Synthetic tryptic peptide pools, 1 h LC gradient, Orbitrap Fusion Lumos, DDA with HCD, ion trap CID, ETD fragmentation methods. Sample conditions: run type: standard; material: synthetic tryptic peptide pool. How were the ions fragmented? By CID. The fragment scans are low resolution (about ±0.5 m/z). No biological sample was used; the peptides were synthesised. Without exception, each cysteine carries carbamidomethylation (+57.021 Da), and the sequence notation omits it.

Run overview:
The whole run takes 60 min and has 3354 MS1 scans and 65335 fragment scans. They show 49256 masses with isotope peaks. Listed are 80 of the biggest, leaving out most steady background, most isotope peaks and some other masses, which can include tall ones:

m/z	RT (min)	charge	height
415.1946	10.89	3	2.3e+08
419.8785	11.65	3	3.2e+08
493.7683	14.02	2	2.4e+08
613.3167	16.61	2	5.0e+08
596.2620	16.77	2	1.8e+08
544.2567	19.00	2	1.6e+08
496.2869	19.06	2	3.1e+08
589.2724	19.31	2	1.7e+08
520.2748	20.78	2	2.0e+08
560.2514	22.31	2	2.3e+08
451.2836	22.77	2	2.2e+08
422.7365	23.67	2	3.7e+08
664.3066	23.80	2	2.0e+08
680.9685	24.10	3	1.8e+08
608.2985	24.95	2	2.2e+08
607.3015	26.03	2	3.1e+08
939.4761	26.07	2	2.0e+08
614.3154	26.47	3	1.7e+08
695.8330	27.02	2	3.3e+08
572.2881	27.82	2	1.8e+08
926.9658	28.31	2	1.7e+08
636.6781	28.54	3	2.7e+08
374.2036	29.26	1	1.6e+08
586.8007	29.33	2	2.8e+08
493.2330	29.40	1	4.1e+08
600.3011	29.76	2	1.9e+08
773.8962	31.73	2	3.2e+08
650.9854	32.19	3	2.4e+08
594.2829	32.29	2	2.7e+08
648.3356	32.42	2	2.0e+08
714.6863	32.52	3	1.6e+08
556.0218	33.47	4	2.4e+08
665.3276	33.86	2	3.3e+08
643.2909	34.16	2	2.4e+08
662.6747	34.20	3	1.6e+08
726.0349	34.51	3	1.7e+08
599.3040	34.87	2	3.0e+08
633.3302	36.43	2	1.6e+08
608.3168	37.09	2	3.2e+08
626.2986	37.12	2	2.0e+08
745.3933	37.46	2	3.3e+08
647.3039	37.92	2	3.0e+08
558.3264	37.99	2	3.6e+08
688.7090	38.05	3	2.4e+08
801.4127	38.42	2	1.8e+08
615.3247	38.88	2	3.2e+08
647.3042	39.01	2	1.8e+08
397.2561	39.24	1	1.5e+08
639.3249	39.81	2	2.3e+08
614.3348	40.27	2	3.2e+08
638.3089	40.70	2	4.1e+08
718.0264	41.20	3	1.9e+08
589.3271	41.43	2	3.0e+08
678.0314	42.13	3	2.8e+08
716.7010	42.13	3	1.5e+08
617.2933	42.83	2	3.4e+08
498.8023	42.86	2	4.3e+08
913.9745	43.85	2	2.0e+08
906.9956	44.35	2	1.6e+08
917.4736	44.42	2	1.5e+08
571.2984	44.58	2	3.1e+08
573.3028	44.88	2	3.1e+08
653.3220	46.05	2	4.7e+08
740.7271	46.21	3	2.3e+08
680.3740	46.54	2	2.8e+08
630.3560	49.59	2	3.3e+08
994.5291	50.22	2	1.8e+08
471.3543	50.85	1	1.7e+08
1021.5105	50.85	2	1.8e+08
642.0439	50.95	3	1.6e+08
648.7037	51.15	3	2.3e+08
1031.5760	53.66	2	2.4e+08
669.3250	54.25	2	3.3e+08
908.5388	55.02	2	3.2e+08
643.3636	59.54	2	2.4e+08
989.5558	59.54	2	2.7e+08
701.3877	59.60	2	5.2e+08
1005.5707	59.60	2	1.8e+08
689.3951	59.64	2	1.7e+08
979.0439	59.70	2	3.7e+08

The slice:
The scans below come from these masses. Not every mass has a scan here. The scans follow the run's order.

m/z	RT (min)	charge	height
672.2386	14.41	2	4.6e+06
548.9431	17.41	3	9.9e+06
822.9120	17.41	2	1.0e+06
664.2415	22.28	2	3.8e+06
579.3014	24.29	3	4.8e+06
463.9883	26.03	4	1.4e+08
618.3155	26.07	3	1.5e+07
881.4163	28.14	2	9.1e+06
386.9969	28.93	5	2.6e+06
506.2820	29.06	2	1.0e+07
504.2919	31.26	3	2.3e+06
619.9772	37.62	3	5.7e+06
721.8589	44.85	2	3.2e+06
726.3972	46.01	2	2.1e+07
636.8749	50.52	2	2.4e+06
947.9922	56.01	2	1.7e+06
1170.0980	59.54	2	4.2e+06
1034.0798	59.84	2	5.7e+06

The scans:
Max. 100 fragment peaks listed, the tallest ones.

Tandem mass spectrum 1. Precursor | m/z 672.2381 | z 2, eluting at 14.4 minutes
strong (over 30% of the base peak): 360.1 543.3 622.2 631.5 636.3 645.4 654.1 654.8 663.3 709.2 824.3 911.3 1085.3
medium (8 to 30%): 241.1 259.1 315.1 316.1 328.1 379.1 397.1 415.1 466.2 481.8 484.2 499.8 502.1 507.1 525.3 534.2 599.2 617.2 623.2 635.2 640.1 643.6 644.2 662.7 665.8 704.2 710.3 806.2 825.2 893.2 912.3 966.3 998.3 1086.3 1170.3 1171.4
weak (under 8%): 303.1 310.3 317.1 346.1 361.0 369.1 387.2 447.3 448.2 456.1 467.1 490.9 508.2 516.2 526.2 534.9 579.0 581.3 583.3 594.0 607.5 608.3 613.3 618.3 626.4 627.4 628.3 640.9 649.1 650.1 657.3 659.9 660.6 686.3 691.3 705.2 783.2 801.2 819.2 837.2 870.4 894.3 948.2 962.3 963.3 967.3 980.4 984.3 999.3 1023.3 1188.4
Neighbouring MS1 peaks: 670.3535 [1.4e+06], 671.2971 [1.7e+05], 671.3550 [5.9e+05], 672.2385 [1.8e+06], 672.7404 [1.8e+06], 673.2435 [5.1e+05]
Call: EESSSDSDM(ox)GFH - 99%
Identified fragments:
303.1: y2
360.1: y3
507.1: y4
622.2: y5
709.2: y6
824.3: y7
911.3: y8
456.1: y8++
998.3: y9
499.8: y9++
1085.3: y10
543.3: y10++
259.1: b2
346.1: b3
635.2: b6
837.2: b8
984.3: b9
1188.4: b11
806.2: y7-H2O
893.2: y8-H2O
980.4: y9-H2O
241.1: b2-H2O
328.1: b3-H2O
415.1: b4-H2O
502.1: b5-H2O
617.2: b6-H2O
704.2: b7-H2O
819.2: b8-H2O
966.3: b9-H2O
1023.3: b10-H2O
1170.3: b11-H2O
663.3: p-H2O++
361.0: y3 iso1
508.2: y4 iso1
618.3: b6-H2O iso1
623.2: y5 iso1
705.2: b7-H2O iso1
710.3: y6 iso1
825.2: y7 iso1
894.3: y8-H2O iso1
912.3: y8 iso1
967.3: b9-H2O iso1
999.3: y9 iso1
1086.3: y10 iso1
1171.4: b11-H2O iso1

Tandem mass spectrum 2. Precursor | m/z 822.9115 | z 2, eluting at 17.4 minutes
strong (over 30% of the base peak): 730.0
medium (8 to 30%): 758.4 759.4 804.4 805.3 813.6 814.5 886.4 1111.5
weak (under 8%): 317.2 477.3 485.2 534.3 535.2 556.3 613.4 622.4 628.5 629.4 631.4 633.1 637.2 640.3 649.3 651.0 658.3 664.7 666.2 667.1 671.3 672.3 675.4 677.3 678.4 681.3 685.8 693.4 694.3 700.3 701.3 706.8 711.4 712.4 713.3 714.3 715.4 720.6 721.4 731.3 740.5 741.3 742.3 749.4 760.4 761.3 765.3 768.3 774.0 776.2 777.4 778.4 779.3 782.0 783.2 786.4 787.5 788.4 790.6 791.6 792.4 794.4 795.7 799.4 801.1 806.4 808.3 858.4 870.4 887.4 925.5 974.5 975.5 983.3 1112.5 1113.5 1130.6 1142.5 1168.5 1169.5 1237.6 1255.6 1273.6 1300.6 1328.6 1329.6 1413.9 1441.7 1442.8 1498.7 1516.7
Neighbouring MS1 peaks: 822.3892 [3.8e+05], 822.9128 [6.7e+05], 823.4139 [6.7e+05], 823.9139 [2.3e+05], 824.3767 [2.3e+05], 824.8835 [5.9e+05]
Call: WASGIRSQPQGCLGK - 90%
Identified fragments:
477.3: y4
534.3: y5
759.4: y7
974.5: y9
1130.6: y10
651.0: y12++
694.3: y13++
730.0: y14++
671.3: b6
758.4: b7
886.4: b8
1111.5: b10
1168.5: b11
1328.6: b12
1498.7: b14
858.4: a8
813.6: p-H2O++
535.2: y5 iso1
672.3: b6 iso1
760.4: y7 iso1
975.5: y9 iso1
1169.5: b11 iso1
1329.6: b12 iso1

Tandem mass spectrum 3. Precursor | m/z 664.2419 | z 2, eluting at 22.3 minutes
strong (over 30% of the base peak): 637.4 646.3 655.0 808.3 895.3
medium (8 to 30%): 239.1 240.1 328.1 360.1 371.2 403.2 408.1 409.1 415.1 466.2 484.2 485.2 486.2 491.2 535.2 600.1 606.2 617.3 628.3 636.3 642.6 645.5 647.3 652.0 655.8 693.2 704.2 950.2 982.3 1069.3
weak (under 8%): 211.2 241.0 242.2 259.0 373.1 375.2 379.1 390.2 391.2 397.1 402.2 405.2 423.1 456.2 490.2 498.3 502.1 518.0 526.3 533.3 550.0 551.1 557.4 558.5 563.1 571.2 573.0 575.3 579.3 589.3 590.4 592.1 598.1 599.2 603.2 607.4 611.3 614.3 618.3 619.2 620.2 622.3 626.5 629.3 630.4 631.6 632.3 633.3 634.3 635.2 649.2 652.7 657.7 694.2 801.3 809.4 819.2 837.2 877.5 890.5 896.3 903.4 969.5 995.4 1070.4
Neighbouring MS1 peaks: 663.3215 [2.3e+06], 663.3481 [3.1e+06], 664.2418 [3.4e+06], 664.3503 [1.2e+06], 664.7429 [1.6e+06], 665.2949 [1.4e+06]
Relative to scan 1, this peptide measures about 15.99 Da lighter. Recurring here: scan 1's b2, b6, b8 and y3. Shifted by that mass: scan 1's y4 to 491.2, y5 to 606.2, y6 to 693.2, y7 to 808.3, y8 to 895.3.
Call: EESSSDSDMGFH - 99%
Identified fragments:
360.1: y3
491.2: y4
606.2: y5
693.2: y6
808.3: y7
895.3: y8
982.3: y9
1069.3: y10
535.2: y10++
259.0: b2
635.2: b6
837.2: b8
328.1: b3-H2O
415.1: b4-H2O
502.1: b5-H2O
617.3: b6-H2O
704.2: b7-H2O
819.2: b8-H2O
950.2: b9-H2O
405.2: a4
655.0: p-H2O++
607.4: y5 iso1
896.3: y8 iso1
1070.4: y10 iso1

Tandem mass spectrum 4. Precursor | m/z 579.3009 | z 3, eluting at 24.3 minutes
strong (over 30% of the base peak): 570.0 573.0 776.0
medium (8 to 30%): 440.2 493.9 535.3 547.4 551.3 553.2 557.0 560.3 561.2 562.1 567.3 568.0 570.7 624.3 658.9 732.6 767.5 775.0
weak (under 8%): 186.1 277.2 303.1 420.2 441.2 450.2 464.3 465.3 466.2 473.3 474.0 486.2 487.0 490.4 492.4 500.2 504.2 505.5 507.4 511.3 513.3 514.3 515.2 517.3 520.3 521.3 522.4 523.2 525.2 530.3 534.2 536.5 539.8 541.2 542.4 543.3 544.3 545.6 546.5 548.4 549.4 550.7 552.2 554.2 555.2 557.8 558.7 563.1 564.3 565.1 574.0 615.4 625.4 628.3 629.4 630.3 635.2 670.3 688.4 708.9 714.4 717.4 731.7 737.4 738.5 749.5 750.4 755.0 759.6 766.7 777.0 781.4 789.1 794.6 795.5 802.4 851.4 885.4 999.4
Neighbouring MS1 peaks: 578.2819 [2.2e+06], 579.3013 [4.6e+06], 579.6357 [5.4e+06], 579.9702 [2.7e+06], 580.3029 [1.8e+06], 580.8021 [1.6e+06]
Call: GKSFSQSYNLAIHQR - 99%
Identified fragments:
303.1: y2
440.2: y3
553.2: y4
624.3: y5
737.4: y6
851.4: y7
551.3: y9++
658.9: y11++
732.6: y12++
776.0: y13++
560.3: y14+++
186.1: b2
420.2: b4
635.2: b6
885.4: b8
999.4: b9
557.0: b10++
535.3: y4-H2O
573.0: p-H2O+++
441.2: y3 iso1
554.2: y4 iso1
625.4: y5 iso1
738.5: y6 iso1

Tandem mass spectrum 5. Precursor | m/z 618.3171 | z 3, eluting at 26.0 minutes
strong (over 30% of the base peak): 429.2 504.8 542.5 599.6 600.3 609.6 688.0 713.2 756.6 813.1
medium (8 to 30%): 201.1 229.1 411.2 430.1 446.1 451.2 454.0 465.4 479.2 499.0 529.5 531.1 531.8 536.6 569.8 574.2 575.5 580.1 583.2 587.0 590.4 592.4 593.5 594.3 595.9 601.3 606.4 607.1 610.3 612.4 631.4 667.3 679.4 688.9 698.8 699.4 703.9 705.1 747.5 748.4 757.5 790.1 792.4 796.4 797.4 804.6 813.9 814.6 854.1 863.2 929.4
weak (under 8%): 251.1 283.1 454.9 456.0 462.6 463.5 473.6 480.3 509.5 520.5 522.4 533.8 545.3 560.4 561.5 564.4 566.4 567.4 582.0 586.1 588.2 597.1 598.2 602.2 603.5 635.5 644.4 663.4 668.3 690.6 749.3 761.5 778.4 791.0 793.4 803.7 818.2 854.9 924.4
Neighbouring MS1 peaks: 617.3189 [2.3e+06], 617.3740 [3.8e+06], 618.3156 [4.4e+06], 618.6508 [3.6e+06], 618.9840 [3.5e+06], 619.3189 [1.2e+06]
Call: DILHLAEHQETHPGQK - 99%
Identified fragments:
429.2: y4
566.4: y5
667.3: y6
796.4: y7
924.4: y8
595.9: y10++
631.4: y11++
688.0: y12++
756.6: y13++
504.8: y13+++
813.1: y14++
542.5: y14+++
229.1: b2
479.2: b4
592.4: b5
663.4: b6
792.4: b7
929.4: b8
465.4: b8++
529.5: b9++
644.4: b11++
713.2: b12++
761.5: b13++
790.1: b14++
854.1: b15++
411.2: y4-H2O
778.4: y7-H2O
201.1: a2
430.1: y4 iso1
480.3: b4 iso1
668.3: y6 iso1
793.4: b7 iso1
797.4: y7 iso1

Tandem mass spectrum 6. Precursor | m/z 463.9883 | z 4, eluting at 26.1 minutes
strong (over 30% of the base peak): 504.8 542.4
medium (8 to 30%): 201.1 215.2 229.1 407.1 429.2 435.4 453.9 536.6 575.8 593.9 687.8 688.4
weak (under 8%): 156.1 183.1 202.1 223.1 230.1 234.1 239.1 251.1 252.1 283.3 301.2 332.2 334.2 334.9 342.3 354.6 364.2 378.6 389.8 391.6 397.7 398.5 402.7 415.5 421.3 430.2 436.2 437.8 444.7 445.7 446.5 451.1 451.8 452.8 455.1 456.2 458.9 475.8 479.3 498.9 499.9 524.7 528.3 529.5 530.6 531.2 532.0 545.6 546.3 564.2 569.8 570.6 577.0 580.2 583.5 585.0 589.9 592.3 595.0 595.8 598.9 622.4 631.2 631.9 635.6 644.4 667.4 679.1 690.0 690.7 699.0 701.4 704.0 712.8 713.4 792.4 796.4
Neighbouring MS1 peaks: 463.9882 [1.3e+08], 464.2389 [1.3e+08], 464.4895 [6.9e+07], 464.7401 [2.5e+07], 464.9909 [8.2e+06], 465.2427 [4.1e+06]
The same neutral mass as scan 5, in a different charge state and at about the same time. Recurring here: that scan's b7, b9++, b11++, y4, y10++, y12++, y13+++ and y14+++.
Call: DILHLAEHQETHPGQK - 99%
Identified fragments:
429.2: y4
215.2: y4++
531.2: y9++
595.8: y10++
687.8: y12++
504.8: y13+++
542.4: y14+++
229.1: b2
479.3: b4
792.4: b7
529.5: b9++
593.9: b10++
644.4: b11++
453.9: y8-H2O++
201.1: a2
430.2: y4 iso1

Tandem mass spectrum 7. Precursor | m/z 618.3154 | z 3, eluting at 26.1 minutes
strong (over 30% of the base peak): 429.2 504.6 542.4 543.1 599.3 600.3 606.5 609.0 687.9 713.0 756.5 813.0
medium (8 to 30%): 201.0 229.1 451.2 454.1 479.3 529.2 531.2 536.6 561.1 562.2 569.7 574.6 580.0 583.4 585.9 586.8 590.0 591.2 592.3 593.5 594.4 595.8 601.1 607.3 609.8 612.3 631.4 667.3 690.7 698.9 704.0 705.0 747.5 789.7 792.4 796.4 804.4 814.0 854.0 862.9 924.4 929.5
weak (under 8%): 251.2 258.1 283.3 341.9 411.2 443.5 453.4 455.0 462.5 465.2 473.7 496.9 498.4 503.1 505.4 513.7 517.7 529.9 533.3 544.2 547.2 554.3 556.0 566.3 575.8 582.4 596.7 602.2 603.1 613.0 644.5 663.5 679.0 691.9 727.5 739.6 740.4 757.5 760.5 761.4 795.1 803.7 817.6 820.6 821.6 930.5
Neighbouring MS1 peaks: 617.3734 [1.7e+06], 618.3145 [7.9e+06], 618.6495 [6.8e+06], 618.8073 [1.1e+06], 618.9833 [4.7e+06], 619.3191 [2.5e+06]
Same neutral mass as scan 6, in a different charge state and at about the same time. Shared peaks include scan 6's b9++, b11++, y4, y9++, y10++, y12++, y13+++ and y14+++.
Call: DILHLAEHQETHPGQK - 99%
Identified fragments:
429.2: y4
566.3: y5
667.3: y6
796.4: y7
924.4: y8
531.2: y9++
595.8: y10++
631.4: y11++
687.9: y12++
756.5: y13++
504.6: y13+++
813.0: y14++
542.4: y14+++
229.1: b2
479.3: b4
592.3: b5
663.5: b6
792.4: b7
929.5: b8
529.2: b9++
644.5: b11++
713.0: b12++
761.4: b13++
789.7: b14++
854.0: b15++
704.0: b12-H2O++
201.0: a2
930.5: b8 iso1

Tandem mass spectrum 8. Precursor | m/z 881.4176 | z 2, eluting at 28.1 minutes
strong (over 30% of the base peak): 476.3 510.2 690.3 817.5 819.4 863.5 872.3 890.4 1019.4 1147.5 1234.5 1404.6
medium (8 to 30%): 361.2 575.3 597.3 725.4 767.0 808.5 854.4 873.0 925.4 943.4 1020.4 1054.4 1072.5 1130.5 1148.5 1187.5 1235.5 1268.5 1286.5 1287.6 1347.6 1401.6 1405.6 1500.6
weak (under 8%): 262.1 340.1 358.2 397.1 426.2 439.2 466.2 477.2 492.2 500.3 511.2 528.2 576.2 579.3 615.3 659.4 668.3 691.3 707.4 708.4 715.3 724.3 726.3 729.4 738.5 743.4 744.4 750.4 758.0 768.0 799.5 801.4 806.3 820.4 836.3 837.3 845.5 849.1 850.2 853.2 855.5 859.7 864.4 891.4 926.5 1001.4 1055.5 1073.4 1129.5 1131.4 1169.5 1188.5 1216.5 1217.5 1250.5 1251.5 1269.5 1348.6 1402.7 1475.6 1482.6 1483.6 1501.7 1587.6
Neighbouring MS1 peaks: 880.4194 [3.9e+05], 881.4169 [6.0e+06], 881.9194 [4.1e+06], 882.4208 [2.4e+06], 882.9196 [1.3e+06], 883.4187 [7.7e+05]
Call: QTGAGLSQEAEDVDVSR - 99%
Identified fragments:
262.1: y2
361.2: y3
476.3: y4
575.3: y5
690.3: y6
819.4: y7
890.4: y8
1019.4: y9
1147.5: y10
1234.5: y11
1347.6: y12
1404.6: y13
1475.6: y14
767.0: y15++
817.5: y16++
358.2: b4
528.2: b6
615.3: b7
743.4: b8
943.4: b10
1072.5: b11
1187.5: b12
1286.5: b13
1401.6: b14
1500.6: b15
1587.6: b16
801.4: y7-H2O
1001.4: y9-H2O
1129.5: y10-H2O
1130.5: y10-NH3
1216.5: y11-H2O
808.5: y16-H2O++
340.1: b4-H2O
397.1: b5-H2O
597.3: b7-H2O
725.4: b8-H2O
854.4: b9-H2O
925.4: b10-H2O
1054.4: b11-H2O
1169.5: b12-H2O
1268.5: b13-H2O
1482.6: b15-H2O
500.3: a6
715.3: a8
510.2: b6-H2O or y9++
477.2: y4 iso1
576.2: y5 iso1
691.3: y6 iso1
744.4: b8 iso1
820.4: y7 iso1
891.4: y8 iso1
1020.4: y9 iso1
1073.4: b11 iso1
1131.4: y10-NH3 iso1
1148.5: y10 iso1
1188.5: b12 iso1
1235.5: y11 iso1
1287.6: b13 iso1
1348.6: y12 iso1
1402.7: b14 iso1
1405.6: y13 iso1
1501.7: b15 iso1

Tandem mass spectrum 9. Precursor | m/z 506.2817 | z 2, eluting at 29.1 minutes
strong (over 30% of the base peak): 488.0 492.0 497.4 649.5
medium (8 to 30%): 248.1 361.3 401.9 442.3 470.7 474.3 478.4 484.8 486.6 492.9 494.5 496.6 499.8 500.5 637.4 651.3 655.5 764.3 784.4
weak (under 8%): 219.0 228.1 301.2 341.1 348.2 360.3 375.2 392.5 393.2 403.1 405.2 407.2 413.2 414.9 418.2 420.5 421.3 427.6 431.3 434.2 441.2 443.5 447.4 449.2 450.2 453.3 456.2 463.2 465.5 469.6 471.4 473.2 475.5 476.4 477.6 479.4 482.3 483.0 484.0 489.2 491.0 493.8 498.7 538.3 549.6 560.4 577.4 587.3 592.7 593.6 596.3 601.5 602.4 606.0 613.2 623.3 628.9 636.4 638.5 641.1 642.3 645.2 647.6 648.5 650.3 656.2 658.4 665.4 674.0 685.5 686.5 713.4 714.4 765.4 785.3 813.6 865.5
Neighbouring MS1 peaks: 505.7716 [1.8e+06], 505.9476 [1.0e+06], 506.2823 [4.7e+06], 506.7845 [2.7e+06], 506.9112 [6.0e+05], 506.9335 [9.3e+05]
Call: AGVM(ox)YIITK - 99%
Identified fragments:
248.1: y2
361.3: y3
474.3: y4
637.4: y5
784.4: y6
442.3: y7++
470.7: y8++
228.1: b3
375.2: b4
538.3: b5
651.3: b6
764.3: b7
497.4: p-H2O++
475.5: y4 iso1
638.5: y5 iso1
765.4: b7 iso1
785.3: y6 iso1

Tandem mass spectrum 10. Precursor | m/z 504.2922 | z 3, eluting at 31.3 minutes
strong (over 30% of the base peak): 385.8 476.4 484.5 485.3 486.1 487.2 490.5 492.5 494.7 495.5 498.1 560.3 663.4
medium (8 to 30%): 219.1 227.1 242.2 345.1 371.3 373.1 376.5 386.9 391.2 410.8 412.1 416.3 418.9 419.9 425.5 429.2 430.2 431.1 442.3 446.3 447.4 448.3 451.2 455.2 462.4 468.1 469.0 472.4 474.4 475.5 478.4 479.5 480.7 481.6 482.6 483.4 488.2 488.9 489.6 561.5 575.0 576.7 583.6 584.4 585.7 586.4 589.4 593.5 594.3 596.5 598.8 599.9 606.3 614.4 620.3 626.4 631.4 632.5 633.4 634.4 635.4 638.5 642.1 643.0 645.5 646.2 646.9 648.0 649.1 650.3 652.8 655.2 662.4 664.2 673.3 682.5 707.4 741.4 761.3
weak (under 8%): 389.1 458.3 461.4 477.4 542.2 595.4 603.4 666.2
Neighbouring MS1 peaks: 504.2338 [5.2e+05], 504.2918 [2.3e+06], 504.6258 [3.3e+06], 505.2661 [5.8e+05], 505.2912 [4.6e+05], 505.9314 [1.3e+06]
Call: LKVPESSPIGSAIGR - 99%
Identified fragments:
345.1: y3
416.3: y4
560.3: y6
673.3: y7
385.8: y8++
429.2: y9++
635.4: y13++
242.2: b2
741.4: b7
371.3: b7++
419.9: b8++
476.4: b9++
542.2: y6-H2O

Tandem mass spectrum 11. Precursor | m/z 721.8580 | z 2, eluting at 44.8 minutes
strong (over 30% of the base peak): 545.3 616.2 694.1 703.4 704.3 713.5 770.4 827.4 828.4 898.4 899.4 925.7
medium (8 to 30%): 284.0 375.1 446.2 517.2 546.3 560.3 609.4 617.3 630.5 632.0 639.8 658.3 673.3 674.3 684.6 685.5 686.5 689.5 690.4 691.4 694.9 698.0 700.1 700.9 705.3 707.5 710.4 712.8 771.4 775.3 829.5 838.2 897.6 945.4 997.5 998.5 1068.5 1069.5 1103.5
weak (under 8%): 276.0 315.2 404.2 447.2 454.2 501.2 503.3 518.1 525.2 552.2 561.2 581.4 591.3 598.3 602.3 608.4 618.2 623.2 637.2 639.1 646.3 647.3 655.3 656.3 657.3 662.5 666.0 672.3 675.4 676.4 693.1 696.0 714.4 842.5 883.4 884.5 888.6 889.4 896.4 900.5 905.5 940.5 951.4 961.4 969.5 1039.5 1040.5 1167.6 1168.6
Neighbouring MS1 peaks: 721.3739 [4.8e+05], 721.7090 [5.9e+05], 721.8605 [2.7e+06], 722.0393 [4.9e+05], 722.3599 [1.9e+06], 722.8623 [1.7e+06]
Call: DCVAVAGPLGVTHF - 99%
Identified fragments:
404.2: y3
503.3: y4
560.3: y5
770.4: y7
827.4: y8
898.4: y9
997.5: y10
1068.5: y11
1167.6: y12
276.0: b2
375.1: b3
446.2: b4
545.3: b5
616.2: b6
883.4: b9
940.5: b10
1039.5: b11
598.3: b6-H2O
517.2: a5
673.3: b7 or y6
712.8: p-H2O++
447.2: b4 iso1
546.3: b5 iso1
617.3: b6 iso1
771.4: y7 iso1
828.4: y8 iso1
899.4: y9 iso1
1069.5: y11 iso1

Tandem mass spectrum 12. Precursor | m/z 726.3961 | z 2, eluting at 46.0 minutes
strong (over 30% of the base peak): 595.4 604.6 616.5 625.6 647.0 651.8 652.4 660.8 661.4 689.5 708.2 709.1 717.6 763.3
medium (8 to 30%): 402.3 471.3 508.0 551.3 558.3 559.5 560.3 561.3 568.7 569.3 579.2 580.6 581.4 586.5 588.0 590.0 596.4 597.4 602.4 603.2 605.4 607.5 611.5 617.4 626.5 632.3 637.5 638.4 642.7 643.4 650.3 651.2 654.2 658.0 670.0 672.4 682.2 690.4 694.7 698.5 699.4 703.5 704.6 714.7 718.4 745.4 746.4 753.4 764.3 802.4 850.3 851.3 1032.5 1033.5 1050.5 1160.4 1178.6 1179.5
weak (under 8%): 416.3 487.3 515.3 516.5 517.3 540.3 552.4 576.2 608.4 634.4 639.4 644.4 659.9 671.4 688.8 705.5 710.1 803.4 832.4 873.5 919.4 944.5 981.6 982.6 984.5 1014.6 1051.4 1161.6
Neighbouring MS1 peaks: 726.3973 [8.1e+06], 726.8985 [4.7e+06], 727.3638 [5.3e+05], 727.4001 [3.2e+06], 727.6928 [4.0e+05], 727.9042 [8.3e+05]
Call: EQHLAALSSLQAAL - 99%
Identified fragments:
402.3: y4
515.3: y5
602.4: y6
689.5: y7
802.4: y8
873.5: y9
944.5: y10
508.0: b4
579.2: b5
650.3: b6
763.3: b7
850.3: b8
1050.5: b10
1178.6: b11
625.6: b12++
660.8: b13++
671.4: y7-H2O
561.3: b5-H2O
632.3: b6-H2O
745.4: b7-H2O
832.4: b8-H2O
919.4: b9-H2O
1032.5: b10-H2O
1160.4: b11-H2O
717.6: p-H2O++
651.2: b6 iso1
690.4: y7 iso1
764.3: b7 iso1
803.4: y8 iso1
851.3: b8 iso1
1051.4: b10 iso1

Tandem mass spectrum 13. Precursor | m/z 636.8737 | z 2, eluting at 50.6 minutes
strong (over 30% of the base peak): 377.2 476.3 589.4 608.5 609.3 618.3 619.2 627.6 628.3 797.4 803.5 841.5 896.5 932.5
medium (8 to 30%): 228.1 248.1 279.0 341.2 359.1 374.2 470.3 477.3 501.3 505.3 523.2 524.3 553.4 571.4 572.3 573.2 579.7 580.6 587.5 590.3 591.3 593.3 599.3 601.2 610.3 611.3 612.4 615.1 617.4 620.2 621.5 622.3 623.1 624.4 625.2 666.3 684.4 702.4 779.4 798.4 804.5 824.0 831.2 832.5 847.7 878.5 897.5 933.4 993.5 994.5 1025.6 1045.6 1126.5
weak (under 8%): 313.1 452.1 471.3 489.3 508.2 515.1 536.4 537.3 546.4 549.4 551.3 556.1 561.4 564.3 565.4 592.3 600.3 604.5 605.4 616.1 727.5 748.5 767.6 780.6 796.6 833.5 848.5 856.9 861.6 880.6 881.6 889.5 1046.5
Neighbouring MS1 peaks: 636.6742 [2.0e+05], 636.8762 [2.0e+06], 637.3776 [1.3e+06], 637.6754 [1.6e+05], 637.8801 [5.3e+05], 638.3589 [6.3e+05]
Call: GGILETILVETK - 99%
Identified fragments:
248.1: y2
377.2: y3
476.3: y4
589.4: y5
702.4: y6
803.5: y7
932.5: y8
1045.6: y9
608.5: y11++
228.1: b3
341.2: b4
470.3: b5
684.4: b7
797.4: b8
896.5: b9
1025.6: b10
553.4: b6-H2O
666.3: b7-H2O
779.4: b8-H2O
878.5: b9-H2O
313.1: a4
571.4: b6 or y5-H2O
627.6: p-H2O++
471.3: b5 iso1
477.3: y4 iso1
590.3: y5 iso1
780.6: b8-H2O iso1
798.4: b8 iso1
804.5: y7 iso1
897.5: b9 iso1
933.4: y8 iso1
1046.5: y9 iso1

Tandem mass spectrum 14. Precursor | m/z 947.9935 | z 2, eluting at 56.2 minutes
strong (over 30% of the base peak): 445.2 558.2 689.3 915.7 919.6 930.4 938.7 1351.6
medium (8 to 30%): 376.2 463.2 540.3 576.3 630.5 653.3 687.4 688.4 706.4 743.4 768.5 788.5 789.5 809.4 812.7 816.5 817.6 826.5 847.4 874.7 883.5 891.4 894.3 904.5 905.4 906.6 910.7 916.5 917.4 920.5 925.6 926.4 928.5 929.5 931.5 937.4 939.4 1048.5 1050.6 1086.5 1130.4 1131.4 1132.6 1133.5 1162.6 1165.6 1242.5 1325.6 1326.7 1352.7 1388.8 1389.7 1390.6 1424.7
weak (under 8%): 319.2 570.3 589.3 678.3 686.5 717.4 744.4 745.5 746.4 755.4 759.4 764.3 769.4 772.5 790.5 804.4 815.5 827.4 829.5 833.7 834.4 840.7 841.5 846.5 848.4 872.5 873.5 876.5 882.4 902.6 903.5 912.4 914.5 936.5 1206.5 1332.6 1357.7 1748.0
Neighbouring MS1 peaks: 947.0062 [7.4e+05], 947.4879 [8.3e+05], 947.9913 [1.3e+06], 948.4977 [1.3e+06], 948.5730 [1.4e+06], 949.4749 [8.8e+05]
Call: no peptide assigned

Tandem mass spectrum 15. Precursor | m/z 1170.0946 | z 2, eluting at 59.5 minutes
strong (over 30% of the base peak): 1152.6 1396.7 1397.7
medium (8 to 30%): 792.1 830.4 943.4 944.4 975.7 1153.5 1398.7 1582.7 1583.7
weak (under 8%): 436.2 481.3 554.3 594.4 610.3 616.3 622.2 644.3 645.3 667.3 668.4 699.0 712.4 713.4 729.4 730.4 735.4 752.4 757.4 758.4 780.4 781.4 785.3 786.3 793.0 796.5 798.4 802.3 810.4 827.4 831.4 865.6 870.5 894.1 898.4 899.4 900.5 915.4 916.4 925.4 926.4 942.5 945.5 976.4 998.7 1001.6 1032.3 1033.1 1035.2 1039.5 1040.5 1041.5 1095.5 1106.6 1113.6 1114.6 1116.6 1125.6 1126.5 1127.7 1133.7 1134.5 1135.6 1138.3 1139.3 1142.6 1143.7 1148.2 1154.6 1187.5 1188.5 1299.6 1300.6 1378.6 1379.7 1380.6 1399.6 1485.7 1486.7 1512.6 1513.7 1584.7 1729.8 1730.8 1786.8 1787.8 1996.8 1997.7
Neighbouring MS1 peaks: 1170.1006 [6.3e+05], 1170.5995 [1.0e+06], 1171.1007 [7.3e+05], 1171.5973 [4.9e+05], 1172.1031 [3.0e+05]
Call: IYLYGFWPFPLDQNQNPVK - 99%
Identified fragments:
827.4: y7
942.5: y8
1152.6: y10
1299.6: y11
1396.7: y12
699.0: y12++
1582.7: y13
792.1: y13++
1729.8: y14
1786.8: y15
894.1: y15++
975.7: y16++
1113.6: y18++
757.4: b6
943.4: b7
1040.5: b8
1187.5: b9
810.4: y7-NH3
729.4: a6
915.4: a7
758.4: b6 iso1
944.4: b7 iso1
1041.5: b8 iso1
1153.5: y10 iso1
1188.5: b9 iso1
1300.6: y11 iso1
1583.7: y13 iso1
1730.8: y14 iso1
1787.8: y15 iso1

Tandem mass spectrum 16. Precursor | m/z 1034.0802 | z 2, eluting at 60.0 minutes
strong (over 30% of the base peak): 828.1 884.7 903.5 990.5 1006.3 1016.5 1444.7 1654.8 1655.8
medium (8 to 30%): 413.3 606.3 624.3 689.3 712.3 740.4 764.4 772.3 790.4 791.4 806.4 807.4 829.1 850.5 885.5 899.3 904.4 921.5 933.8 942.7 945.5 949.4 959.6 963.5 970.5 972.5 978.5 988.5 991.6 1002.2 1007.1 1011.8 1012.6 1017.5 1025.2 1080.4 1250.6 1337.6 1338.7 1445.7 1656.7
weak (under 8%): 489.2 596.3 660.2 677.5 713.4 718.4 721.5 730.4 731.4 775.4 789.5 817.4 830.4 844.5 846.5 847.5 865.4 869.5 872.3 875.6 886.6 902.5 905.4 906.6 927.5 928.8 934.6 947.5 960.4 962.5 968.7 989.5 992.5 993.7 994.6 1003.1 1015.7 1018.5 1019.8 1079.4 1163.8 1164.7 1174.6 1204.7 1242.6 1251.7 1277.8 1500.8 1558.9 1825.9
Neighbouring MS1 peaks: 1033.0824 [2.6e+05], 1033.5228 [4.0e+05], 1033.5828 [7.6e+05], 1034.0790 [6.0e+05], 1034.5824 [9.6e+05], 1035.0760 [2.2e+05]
Call: TVVLPGYSSFLITSILDNK - 90%
Identified fragments:
489.2: y4
689.3: y6
790.4: y7
903.5: y8
1016.5: y9
1250.6: y11
1337.6: y12
1500.8: y13
1654.8: y15
828.1: y15++
884.7: y16++
413.3: b4
730.4: b7
817.4: b8
904.4: b9
1164.7: b11
772.3: y7-H2O
712.3: b7-H2O
789.5: a8
1025.2: p-H2O++
791.4: y7 iso1
905.4: b9 iso1
1017.5: y9 iso1
1251.7: y11 iso1
1338.7: y12 iso1
1655.8: y15 iso1

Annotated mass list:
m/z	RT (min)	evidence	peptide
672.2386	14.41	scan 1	EESSSDSDM(ox)GFH
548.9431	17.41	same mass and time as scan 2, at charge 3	WASGIRSQPQGCLGK
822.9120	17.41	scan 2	WASGIRSQPQGCLGK
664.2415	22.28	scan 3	EESSSDSDMGFH
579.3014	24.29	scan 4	GKSFSQSYNLAIHQR
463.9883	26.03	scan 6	DILHLAEHQETHPGQK
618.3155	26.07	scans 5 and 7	DILHLAEHQETHPGQK
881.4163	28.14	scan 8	QTGAGLSQEAEDVDVSR
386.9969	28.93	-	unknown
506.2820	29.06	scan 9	AGVM(ox)YIITK
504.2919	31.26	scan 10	LKVPESSPIGSAIGR
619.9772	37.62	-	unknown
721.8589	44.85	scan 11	DCVAVAGPLGVTHF
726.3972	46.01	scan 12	EQHLAALSSLQAAL
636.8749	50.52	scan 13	GGILETILVETK
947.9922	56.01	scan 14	unknown
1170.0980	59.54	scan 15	IYLYGFWPFPLDQNQNPVK
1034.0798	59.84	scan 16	TVVLPGYSSFLITSILDNK